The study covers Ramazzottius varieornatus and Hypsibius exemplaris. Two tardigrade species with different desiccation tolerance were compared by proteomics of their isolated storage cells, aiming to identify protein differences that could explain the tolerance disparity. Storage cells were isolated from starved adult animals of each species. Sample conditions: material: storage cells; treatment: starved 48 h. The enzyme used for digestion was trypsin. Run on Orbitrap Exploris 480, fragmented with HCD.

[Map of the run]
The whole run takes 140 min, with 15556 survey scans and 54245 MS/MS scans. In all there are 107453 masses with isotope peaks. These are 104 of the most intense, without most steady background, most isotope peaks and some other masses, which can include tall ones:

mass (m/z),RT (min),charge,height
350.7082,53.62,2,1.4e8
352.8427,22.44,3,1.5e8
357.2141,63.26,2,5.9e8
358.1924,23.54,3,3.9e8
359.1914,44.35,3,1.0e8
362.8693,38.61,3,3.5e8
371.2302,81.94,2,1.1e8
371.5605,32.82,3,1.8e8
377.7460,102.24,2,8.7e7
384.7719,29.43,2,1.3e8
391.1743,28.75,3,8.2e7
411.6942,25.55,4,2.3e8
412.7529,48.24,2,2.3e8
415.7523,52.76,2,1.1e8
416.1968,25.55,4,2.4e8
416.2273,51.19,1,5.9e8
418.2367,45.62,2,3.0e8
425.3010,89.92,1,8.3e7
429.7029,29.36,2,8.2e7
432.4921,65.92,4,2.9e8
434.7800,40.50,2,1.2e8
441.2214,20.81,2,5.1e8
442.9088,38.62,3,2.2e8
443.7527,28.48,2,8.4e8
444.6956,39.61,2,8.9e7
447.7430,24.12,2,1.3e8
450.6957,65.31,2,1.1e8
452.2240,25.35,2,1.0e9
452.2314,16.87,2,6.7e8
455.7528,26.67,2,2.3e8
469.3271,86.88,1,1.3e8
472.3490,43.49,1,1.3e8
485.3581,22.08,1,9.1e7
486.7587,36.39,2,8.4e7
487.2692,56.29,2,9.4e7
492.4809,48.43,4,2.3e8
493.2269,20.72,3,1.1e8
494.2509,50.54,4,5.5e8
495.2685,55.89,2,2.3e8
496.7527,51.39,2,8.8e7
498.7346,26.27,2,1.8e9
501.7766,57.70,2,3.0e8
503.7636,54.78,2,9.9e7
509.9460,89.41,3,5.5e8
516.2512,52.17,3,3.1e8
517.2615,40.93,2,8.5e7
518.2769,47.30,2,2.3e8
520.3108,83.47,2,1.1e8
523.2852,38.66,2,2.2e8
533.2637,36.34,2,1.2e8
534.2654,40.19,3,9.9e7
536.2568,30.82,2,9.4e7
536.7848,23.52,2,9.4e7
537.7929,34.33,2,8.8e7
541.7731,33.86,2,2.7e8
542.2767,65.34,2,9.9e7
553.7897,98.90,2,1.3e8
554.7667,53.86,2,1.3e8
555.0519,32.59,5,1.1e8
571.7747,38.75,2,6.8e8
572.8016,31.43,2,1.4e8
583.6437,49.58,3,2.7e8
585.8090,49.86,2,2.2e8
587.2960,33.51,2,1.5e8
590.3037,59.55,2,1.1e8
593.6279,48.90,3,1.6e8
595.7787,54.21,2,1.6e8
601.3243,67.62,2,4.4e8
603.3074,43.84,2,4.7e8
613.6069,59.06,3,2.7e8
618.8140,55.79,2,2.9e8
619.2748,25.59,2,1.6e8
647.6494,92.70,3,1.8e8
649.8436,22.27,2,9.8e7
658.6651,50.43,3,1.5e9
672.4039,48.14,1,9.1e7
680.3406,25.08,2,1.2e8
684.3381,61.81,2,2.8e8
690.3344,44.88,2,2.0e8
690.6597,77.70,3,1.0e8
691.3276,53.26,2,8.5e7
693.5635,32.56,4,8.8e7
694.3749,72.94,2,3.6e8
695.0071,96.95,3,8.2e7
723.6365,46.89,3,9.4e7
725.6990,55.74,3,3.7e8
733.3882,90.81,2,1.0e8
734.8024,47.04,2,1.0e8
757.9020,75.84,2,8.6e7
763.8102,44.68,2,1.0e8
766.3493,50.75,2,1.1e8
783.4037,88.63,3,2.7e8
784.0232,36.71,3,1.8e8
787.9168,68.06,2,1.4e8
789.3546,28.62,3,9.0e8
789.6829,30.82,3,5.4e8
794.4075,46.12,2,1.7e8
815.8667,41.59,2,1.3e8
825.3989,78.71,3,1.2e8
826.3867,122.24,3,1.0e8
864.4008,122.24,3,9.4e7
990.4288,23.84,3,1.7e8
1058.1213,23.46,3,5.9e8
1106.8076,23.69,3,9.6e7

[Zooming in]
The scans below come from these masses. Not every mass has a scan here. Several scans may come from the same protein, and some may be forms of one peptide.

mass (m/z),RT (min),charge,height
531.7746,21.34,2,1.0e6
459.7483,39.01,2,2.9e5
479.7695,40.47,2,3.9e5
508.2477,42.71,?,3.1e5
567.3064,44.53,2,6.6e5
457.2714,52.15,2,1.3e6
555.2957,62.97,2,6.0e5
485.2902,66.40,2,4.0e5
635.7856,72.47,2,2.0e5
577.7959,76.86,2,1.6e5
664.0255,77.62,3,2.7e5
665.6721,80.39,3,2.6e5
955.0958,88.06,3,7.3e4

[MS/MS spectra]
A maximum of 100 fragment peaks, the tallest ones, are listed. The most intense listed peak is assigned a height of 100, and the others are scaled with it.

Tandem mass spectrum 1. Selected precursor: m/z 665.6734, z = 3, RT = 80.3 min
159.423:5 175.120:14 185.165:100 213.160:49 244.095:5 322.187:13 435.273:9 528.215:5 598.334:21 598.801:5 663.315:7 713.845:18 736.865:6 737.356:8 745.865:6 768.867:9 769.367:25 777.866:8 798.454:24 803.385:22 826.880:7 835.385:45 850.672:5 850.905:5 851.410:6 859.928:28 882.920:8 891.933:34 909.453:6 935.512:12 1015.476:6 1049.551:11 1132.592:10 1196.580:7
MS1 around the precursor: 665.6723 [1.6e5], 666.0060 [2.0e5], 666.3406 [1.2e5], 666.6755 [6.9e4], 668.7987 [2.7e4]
Assignments: 175.120 = y1 +R, 322.187 = y2 +F, 435.273 = y3 +I, 598.334 = y4 +Y, 798.454 = y6 +SI, 935.512 = y7 +H, 1049.551 = y8 +N, 1196.580 = y9 +M[Oxidation], 598.801 = y9²⁺, 663.315 = y10²⁺ +E, 713.845 = y11²⁺ +T, 777.866 = y12²⁺ +Q, 835.385 = y13²⁺ +D, 891.933 = y14²⁺ +I, 213.160 = b2 +IV, 1132.592 = y9-CH4SO, 768.867 = y12-H2O²⁺, 769.367 = y12-NH3²⁺, 803.385 = y13-CH4SO²⁺, 826.880 = y13-NH3²⁺, 859.928 = y14-CH4SO²⁺, 882.920 = y14-H2O²⁺, 185.165 = a2, 244.095 = DQ internal
Potential peptides:
1. IVIDQTEM[Oxidation]NHSIYIFR: confident

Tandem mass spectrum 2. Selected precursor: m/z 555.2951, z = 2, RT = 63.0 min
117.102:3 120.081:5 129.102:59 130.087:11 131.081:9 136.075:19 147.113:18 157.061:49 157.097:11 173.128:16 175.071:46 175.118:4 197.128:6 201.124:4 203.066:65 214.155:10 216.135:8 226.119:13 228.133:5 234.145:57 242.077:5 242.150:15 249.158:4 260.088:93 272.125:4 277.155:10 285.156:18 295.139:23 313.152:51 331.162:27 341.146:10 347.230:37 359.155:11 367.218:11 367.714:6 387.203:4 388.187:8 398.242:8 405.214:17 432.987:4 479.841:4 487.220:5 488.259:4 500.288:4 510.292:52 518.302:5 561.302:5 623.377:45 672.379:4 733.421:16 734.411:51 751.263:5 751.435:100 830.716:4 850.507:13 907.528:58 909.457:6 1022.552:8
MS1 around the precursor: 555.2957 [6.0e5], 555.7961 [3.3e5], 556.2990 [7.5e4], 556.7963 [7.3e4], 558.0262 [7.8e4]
Assignments: 147.113 = y1 +K, 234.145 = y2 +S, 347.230 = y3 +L, 510.292 = y4 +Y, 623.377 = y5 +I, 751.435 = y6 +Q, 850.507 = y7 +V, 907.528 = y8 +G, 1022.552 = y9 +D, 203.066 = b2 +SD, 260.088 = b3 +G, 359.155 = b4 +V, 487.220 = b5 +Q, 129.102 = y1-H2O, 130.087 = y1-NH3, 216.135 = y2-H2O, 733.421 = y6-H2O, 734.411 = y6-NH3, 367.218 = y6-H2O²⁺, 242.077 = b3-H2O, 341.146 = b4-H2O, 175.071 = a2, 331.162 = a4, 157.097 = GV internal, 173.128 = LS-CO internal, 201.124 = LS internal, 214.155 = QI-CO internal, 228.133 = VQ internal, 242.150 = QI internal, 249.158 = IY-CO internal, 272.125 = DGV internal, 277.155 = IY internal, 285.156 = GVQ internal, 398.242 = GVQI internal, 405.214 = QIY internal, 136.075 = imm. Y
Potential peptides:
1. SDGVQIYLSK: confident

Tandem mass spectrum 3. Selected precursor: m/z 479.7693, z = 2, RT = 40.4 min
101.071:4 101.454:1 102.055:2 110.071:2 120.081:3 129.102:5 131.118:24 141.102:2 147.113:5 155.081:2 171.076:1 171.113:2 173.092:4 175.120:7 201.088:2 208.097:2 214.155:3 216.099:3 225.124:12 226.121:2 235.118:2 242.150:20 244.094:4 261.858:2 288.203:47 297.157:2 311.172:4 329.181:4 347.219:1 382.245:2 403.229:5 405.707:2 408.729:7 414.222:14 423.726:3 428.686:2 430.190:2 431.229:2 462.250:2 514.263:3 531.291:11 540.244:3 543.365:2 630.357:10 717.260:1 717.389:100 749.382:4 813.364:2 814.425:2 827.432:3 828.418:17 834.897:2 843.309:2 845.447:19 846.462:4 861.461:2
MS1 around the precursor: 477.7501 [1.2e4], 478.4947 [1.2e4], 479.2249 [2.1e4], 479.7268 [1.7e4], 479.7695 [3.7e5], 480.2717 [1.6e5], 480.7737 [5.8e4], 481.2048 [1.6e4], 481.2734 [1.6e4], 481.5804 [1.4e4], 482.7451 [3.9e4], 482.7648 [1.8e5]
Assignments: 175.120 = y1 +R, 288.203 = y2 +I, 403.229 = y3 +D, 531.291 = y4 +Q, 630.357 = y5 +V, 717.389 = y6 +S, 845.447 = y7 +Q, 242.150 = b2 +IQ, 329.181 = b3 +S, 514.263 = y4-NH3, 827.432 = y7-H2O, 828.418 = y7-NH3, 414.222 = y7-H2O²⁺, 225.124 = b2-NH3, 311.172 = b3-H2O, 214.155 = a2, 216.099 = QS internal, 244.094 = QD internal, 430.190 = SVQD internal, 101.071 = imm. Q
Potential peptides:
1. IQSVQDIR: confident

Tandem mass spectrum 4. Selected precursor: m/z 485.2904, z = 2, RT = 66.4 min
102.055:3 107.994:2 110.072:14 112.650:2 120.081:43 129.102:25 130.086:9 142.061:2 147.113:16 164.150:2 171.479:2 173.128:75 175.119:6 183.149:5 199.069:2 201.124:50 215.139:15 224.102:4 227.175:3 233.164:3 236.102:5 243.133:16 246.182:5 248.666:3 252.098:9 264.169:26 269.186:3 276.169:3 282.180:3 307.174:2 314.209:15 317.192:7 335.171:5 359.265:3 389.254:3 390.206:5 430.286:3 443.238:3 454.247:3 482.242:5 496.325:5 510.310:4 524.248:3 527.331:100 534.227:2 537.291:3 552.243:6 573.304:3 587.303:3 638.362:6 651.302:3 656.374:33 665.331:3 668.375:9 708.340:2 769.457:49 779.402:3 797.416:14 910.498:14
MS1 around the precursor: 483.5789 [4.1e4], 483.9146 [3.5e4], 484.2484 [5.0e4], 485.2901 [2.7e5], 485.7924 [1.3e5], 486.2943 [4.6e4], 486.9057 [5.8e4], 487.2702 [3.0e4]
Assignments: 175.119 = y1 +R, 317.192 = y3 +AA, 527.331 = y5 +PI, 264.169 = y5²⁺, 656.374 = y6 +E, 769.457 = y7 +L, 201.124 = b2 +SL, 314.209 = b3 +L, 638.362 = y6-H2O, 173.128 = a2, 215.139 = LE-CO internal, 227.175 = LL internal, 243.133 = LE internal, 282.180 = PIA internal, 102.055 = imm. E
Potential peptides:
1. SLLEPIAAR: fairly confident

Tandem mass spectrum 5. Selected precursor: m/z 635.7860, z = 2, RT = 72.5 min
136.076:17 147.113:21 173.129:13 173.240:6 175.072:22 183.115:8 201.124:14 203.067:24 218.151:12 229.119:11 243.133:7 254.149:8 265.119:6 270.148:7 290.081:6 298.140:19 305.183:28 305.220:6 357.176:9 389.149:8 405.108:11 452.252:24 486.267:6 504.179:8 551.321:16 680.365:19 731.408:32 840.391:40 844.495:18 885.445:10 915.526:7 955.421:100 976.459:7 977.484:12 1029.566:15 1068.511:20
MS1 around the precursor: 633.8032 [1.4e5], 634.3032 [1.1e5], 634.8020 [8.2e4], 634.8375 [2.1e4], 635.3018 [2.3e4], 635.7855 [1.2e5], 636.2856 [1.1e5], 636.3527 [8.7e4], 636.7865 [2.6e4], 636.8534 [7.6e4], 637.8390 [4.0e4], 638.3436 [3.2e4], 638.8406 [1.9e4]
Assignments: 147.113 = y1 +K, 218.151 = y2 +A, 305.183 = y3 +S, 452.252 = y4 +F, 551.321 = y5 +V, 680.365 = y6 +E, 840.391 = y7 +C[Carbamidomethyl], 955.421 = y8 +D, 1068.511 = y9 +L, 203.067 = b2 +DS, 201.124 = y2-NH3, 298.140 = b3-H2O, 175.072 = a2, 229.119 = LD internal, 290.081 = C[Carbamidomethyl]E internal, 389.149 = LDC[Carbamidomethyl] internal, 405.108 = DC[Carbamidomethyl]E internal, 504.179 = DC[Carbamidomethyl]EV internal
Potential peptides:
1. DSLDC[Carbamidomethyl]EVFSAK: confident

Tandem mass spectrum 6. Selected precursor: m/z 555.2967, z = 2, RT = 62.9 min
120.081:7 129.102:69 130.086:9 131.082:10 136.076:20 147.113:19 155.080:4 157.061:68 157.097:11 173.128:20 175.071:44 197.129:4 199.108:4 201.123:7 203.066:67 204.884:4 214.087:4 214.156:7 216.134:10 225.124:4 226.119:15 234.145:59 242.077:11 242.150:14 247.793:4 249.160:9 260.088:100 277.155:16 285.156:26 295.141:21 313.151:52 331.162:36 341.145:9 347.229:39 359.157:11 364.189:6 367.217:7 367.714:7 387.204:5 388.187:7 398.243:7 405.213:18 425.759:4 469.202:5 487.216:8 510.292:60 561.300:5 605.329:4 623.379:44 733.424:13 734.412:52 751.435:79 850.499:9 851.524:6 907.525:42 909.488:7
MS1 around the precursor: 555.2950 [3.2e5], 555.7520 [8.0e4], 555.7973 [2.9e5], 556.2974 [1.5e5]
The same precursor as scan 2 and at about the same time. Shared peaks include scan 2's y1, y2, y3, y4, y5, y6, y7 and y8.
Assignments: 147.113 = y1 +K, 234.145 = y2 +S, 347.229 = y3 +L, 510.292 = y4 +Y, 623.379 = y5 +I, 751.435 = y6 +Q, 850.499 = y7 +V, 425.759 = y7²⁺, 907.525 = y8 +G, 203.066 = b2 +SD, 260.088 = b3 +G, 359.157 = b4 +V, 487.216 = b5 +Q, 129.102 = y1-H2O, 130.086 = y1-NH3, 216.134 = y2-H2O, 733.424 = y6-H2O, 734.412 = y6-NH3, 367.217 = y6-H2O²⁺, 242.077 = b3-H2O, 341.145 = b4-H2O, 469.202 = b5-H2O, 175.071 = a2, 331.162 = a4, 157.097 = GV internal, 173.128 = LS-CO internal, 201.123 = LS internal, 214.156 = QI-CO internal, 242.150 = QI internal, 249.160 = IY-CO internal, 277.155 = IY internal, 285.156 = GVQ internal, 364.189 = YLS internal, 398.243 = GVQI internal, 405.213 = QIY internal, 136.076 = imm. Y
Potential peptides:
1. SDGVQIYLSK: confident

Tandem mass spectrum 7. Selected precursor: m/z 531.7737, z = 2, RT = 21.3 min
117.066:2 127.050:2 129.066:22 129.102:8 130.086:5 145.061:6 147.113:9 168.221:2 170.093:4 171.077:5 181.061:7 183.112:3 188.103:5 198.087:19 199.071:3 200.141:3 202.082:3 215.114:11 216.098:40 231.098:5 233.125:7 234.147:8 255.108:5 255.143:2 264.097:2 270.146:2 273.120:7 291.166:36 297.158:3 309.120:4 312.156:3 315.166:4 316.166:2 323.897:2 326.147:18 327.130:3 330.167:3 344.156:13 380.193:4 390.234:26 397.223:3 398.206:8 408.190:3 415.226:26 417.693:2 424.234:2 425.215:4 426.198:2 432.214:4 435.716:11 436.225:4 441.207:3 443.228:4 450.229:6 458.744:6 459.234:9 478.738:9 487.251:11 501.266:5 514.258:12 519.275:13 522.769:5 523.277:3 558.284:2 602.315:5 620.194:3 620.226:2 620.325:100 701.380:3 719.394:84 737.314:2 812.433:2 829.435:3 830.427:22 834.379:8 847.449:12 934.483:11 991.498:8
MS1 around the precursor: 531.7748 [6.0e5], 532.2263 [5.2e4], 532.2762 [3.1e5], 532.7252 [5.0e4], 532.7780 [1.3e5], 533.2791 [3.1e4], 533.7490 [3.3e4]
Assignments: 147.113 = y1 +K, 234.147 = y2 +S, 291.166 = y3 +G, 390.234 = y4 +V, 519.275 = y5 +E, 620.325 = y6 +T, 719.394 = y7 +V, 847.449 = y8 +Q, 424.234 = y8²⁺, 934.483 = y9 +S, 991.498 = y10 +G, 129.066 = b2 +AG, 216.098 = b3 +S, 344.156 = b4 +Q, 443.228 = b5 +V, 129.102 = y1-H2O, 130.086 = y1-NH3, 501.266 = y5-H2O, 602.315 = y6-H2O, 701.380 = y7-H2O, 829.435 = y8-H2O, 830.427 = y8-NH3, 415.226 = y8-H2O²⁺, 458.744 = y9-H2O²⁺, 459.234 = y9-NH3²⁺, 487.251 = y10-H2O²⁺, 198.087 = b3-H2O, 326.147 = b4-H2O, 327.130 = b4-NH3, 425.215 = b5-H2O, 426.198 = b5-NH3, 188.103 = a3, 522.769 = precursor-H2O²⁺, 117.066 = GS-CO internal, 127.050 = GS-H2O internal, 145.061 = GS internal, 231.098 = TE internal, 255.108 = GSQ-H2O internal, 273.120 = GSQ internal, 297.158 = SQV-H2O internal, 312.156 = VTE-H2O internal, 315.166 = SQV internal, 330.167 = VTE internal
Potential peptides:
1. AGSQVTEVGSK: confident

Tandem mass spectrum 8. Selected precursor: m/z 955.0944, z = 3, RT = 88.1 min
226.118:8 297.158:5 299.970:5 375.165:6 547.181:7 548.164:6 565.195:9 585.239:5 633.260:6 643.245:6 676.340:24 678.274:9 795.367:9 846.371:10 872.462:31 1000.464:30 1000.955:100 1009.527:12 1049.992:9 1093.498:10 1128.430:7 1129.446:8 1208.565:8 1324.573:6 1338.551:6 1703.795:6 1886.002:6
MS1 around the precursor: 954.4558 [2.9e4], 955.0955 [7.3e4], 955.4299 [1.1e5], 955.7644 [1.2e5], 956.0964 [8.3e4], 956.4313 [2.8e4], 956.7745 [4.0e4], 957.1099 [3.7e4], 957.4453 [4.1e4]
Assignments: 676.340 = y5, 872.462 = y7 +PV, 1009.527 = y8 +H, 1000.464 = y17²⁺, 1049.992 = y18²⁺ +V, 1093.498 = y19²⁺ +S, 565.195 = b5, 678.274 = b6 +I, 547.181 = b5-H2O, 548.164 = b5-NH3, 846.371 = b8-H2O, 226.118 = PQ internal, 297.158 = PQA internal
Potential peptides:
1. SSEM[Oxidation]NISVPQADGDFMEHPVPEQFR: fairly confident

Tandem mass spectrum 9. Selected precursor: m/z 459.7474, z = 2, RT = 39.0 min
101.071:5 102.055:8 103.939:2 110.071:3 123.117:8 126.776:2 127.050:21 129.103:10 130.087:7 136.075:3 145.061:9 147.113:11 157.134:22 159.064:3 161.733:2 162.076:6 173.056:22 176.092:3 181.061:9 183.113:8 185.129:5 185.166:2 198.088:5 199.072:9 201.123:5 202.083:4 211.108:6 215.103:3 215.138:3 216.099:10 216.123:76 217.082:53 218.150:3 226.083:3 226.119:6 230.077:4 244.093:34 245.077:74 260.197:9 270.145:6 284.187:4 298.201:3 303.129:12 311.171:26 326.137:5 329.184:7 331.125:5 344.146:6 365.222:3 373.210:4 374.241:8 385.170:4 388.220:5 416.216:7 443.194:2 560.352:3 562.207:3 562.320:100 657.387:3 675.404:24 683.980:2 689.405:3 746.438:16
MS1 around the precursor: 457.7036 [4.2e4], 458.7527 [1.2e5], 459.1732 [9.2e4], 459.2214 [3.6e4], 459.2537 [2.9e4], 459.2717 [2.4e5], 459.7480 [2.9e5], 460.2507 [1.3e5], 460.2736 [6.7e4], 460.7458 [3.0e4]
Assignments: 147.113 = y1 +K, 260.197 = y2 +L, 374.241 = y3 +N, 562.320 = y5 +TS, 675.404 = y6 +I, 746.438 = y7 +A, 173.056 = b2 +GD, 244.093 = b3 +A, 129.103 = y1-H2O, 130.087 = y1-NH3, 657.387 = y6-H2O, 226.083 = b3-H2O, 145.061 = a2, 216.099 = a3, 303.129 = TSN internal, 373.210 = AITS internal, 416.216 = ITSN internal
Potential peptides:
1. GDAITSNLK: fairly confident

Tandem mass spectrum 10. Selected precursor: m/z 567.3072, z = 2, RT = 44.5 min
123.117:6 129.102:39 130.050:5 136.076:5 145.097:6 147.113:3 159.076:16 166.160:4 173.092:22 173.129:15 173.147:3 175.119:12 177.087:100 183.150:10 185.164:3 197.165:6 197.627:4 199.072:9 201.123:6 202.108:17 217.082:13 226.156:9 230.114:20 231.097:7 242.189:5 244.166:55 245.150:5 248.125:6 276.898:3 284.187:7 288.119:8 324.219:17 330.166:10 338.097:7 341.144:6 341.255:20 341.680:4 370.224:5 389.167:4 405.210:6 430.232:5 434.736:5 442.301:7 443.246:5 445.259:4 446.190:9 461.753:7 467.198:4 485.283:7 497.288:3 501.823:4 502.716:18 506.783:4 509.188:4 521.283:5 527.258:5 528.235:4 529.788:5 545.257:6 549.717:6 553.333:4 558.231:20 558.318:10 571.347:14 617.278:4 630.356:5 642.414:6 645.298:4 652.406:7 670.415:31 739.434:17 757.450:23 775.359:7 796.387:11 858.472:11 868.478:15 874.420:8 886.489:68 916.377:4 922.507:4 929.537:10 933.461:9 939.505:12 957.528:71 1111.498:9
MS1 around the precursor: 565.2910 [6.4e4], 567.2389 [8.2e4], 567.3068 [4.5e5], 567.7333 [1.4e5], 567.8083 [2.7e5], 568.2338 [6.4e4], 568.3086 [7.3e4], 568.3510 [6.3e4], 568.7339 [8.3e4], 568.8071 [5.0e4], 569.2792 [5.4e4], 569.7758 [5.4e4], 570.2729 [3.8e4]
Assignments: 177.087 = y2 +TG, 248.125 = y3 +A, 242.189 = b2 +KL, 341.255 = b3 +V, 442.301 = b4 +T, 571.347 = b5 +E, 670.415 = b6 +V, 757.450 = b7 +S, 886.489 = b8 +E, 957.528 = b9 +A, 529.788 = b10²⁺ +T, 159.076 = y2-H2O, 230.114 = y3-H2O, 446.190 = y5-H2O, 545.257 = y6-H2O, 874.420 = y9-H2O, 553.333 = b5-H2O, 652.406 = b6-H2O, 739.434 = b7-H2O, 370.224 = b7-H2O²⁺, 868.478 = b8-H2O, 521.283 = b10-NH3²⁺, 929.537 = a9, 145.097 = AT-CO internal, 173.092 = AT internal, 173.129 = VT-CO internal, 199.072 = SE-H2O internal, 201.123 = VT internal, 217.082 = SE internal, 231.097 = TE internal, 288.119 = SEA internal, 330.166 = VTE internal, 389.167 = SEAT internal
Potential peptides:
1. KLVTEVSEATG: confident

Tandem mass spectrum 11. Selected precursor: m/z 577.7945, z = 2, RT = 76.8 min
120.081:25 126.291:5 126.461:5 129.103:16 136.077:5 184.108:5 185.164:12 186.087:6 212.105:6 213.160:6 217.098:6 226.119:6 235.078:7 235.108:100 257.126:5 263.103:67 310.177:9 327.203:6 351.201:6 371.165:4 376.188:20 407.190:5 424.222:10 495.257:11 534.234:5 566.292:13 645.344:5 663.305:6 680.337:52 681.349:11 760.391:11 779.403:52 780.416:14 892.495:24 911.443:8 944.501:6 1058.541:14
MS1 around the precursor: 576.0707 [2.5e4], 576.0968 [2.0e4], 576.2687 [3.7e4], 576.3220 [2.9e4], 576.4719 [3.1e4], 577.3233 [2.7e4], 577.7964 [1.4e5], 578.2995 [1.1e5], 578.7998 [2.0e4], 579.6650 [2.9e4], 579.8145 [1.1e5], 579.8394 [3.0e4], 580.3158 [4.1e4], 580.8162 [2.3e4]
Assignments: 310.177 = y2 +YK, 424.222 = y3 +N, 495.257 = y4 +A, 566.292 = y5 +A, 680.337 = y6 +N, 779.403 = y7 +V, 892.495 = y8 +L, 263.103 = b2 +DF, 376.188 = b3 +L, 129.103 = y1-H2O, 407.190 = y3-NH3, 663.305 = y6-NH3, 235.108 = a2, 185.164 = LV-CO internal, 186.087 = NA internal, 213.160 = LV internal, 257.126 = NAA internal, 327.203 = LVN internal, 371.165 = NAAN internal, 120.081 = imm. F, 136.077 = imm. Y
Potential peptides:
1. DFLVNAANYK: confident

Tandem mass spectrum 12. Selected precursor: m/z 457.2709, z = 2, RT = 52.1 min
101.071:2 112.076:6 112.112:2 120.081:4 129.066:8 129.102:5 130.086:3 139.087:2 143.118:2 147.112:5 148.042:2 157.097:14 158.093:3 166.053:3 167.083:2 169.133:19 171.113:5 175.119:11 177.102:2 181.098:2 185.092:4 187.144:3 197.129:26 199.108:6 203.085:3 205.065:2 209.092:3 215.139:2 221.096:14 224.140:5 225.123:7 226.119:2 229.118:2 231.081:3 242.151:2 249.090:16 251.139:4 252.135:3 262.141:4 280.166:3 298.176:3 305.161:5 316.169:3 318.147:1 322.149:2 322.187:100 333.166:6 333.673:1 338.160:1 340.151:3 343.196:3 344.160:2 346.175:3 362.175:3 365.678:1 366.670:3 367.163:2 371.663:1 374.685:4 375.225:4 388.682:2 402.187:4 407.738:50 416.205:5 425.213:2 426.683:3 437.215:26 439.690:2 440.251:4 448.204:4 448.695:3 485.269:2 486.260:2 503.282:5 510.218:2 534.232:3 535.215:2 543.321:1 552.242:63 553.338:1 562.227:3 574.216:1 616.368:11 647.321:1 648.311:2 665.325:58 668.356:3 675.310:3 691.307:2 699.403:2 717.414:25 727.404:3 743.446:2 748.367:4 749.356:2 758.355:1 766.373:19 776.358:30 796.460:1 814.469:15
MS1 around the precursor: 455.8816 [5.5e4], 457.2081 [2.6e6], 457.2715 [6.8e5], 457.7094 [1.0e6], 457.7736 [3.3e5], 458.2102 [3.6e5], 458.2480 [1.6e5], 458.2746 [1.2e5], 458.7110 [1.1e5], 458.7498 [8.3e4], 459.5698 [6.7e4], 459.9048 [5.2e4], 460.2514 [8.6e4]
Assignments: 147.112 = y1 +K, 262.141 = y2 +D, 375.225 = y3 +I, 503.282 = y4 +Q, 616.368 = y5 +I, 717.414 = y6 +T, 814.469 = y7 +P, 407.738 = y7²⁺, 197.129 = b2 +VP, 298.176 = b3 +T, 129.102 = y1-H2O, 130.086 = y1-NH3, 485.269 = y4-H2O, 486.260 = y4-NH3, 699.403 = y6-H2O, 796.460 = y7-H2O, 280.166 = b3-H2O, 169.133 = a2, 343.196 = TIQ internal, 440.251 = PTIQ internal, 553.338 = PTIQI internal, 101.071 = imm. Q
Potential peptides:
1. VPTIQIDK: confident

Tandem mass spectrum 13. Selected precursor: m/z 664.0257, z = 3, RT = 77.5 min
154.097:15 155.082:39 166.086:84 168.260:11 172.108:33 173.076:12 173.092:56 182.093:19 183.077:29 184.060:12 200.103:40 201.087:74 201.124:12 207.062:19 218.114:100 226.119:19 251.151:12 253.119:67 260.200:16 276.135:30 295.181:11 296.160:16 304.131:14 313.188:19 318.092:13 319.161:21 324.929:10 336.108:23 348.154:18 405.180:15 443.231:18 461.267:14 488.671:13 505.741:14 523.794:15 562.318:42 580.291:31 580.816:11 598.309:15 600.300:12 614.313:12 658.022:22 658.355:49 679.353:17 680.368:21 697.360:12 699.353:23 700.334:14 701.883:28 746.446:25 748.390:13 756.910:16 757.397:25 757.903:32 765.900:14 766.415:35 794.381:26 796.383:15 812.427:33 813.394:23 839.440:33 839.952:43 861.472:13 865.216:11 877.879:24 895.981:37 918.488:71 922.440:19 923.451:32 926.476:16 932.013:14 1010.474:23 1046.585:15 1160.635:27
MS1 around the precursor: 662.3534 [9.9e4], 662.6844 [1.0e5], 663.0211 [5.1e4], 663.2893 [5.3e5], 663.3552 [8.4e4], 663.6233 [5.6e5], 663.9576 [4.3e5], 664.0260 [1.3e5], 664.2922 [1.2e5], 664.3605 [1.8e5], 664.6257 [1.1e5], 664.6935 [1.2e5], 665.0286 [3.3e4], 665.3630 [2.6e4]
Compared with scan 9, the neutral mass is about 1071.58 Da heavier. Recurring here: scan 9's y2, y5 and y7.
Assignments: 260.200 = y2 +LK, 461.267 = y4 +SN, 562.318 = y5 +T, 746.446 = y7 +AI, 861.472 = y8 +D, 918.488 = y9 +G, 1046.585 = y10 +K, 523.794 = y10²⁺, 1160.635 = y11 +N, 580.816 = y11²⁺, 701.883 = y13²⁺ +EI, 765.900 = y14²⁺ +Q, 839.440 = y15²⁺ +F, 895.981 = y16²⁺ +L, 200.103 = b2 +QA, 313.188 = b3 +L, 756.910 = y14-H2O²⁺, 757.397 = y14-NH3²⁺, 182.093 = b2-H2O, 183.077 = b2-NH3, 295.181 = b3-H2O, 296.160 = b3-NH3, 443.231 = b4-NH3, 699.353 = b6-H2O, 700.334 = b6-NH3, 812.427 = b7-H2O, 926.476 = b8-H2O, 614.313 = b11-NH3²⁺, 172.108 = a2, 658.022 = precursor-H2O³⁺, 658.355 = precursor-NH3³⁺, 276.135 = FQ internal, 405.180 = FQE internal, 757.903 = y14-NH3²⁺+i
Potential peptides:
1. QALFQEINKGDAITSNLK: confident

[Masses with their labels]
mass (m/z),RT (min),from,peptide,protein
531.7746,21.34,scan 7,AGSQVTEVGSK,C-CAP/cofactor C-like domain-containing protein (A0A1D1W6G6)
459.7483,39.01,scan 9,GDAITSNLK,C-CAP/cofactor C-like domain-containing protein (A0A1D1W6G6)
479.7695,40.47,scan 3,IQSVQDIR,C-CAP/cofactor C-like domain-containing protein (A0A1D1W6G6)
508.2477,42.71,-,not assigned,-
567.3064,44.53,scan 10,KLVTEVSEATG,C-CAP/cofactor C-like domain-containing protein (A0A1D1W6G6)
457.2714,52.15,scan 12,VPTIQIDK,C-CAP/cofactor C-like domain-containing protein (A0A1D1W6G6)
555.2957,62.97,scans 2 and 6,SDGVQIYLSK,C-CAP/cofactor C-like domain-containing protein (A0A1D1W6G6)
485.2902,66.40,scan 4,SLLEPIAAR,C-CAP/cofactor C-like domain-containing protein (A0A1D1W6G6)
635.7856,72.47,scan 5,DSLDC[Carbamidomethyl]EVFSAK,C-CAP/cofactor C-like domain-containing protein (A0A1D1W6G6)
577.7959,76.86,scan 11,DFLVNAANYK,C-CAP/cofactor C-like domain-containing protein (A0A1D1W6G6)
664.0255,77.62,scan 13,QALFQEINKGDAITSNLK,C-CAP/cofactor C-like domain-containing protein (A0A1D1W6G6)
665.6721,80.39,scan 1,IVIDQTEM[Oxidation]NHSIYIFR,C-CAP/cofactor C-like domain-containing protein (A0A1D1W6G6)
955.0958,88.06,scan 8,SSEM[Oxidation]NISVPQADGDFMEHPVPEQFR,C-CAP/cofactor C-like domain-containing protein (A0A1D1W6G6)

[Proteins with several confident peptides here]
- Scans 1, 2, 3, 4, 5, 6, 7, 8, 9, 10, 11, 12 and 13: 12 peptides of C-CAP/cofactor C-like domain-containing protein (RvY_16585-1, A0A1D1W6G6). These scans cover residues 55-64, 73-89, 237-254, 270-280, 319-334, 384-437 and 446-456 of its 456 residues.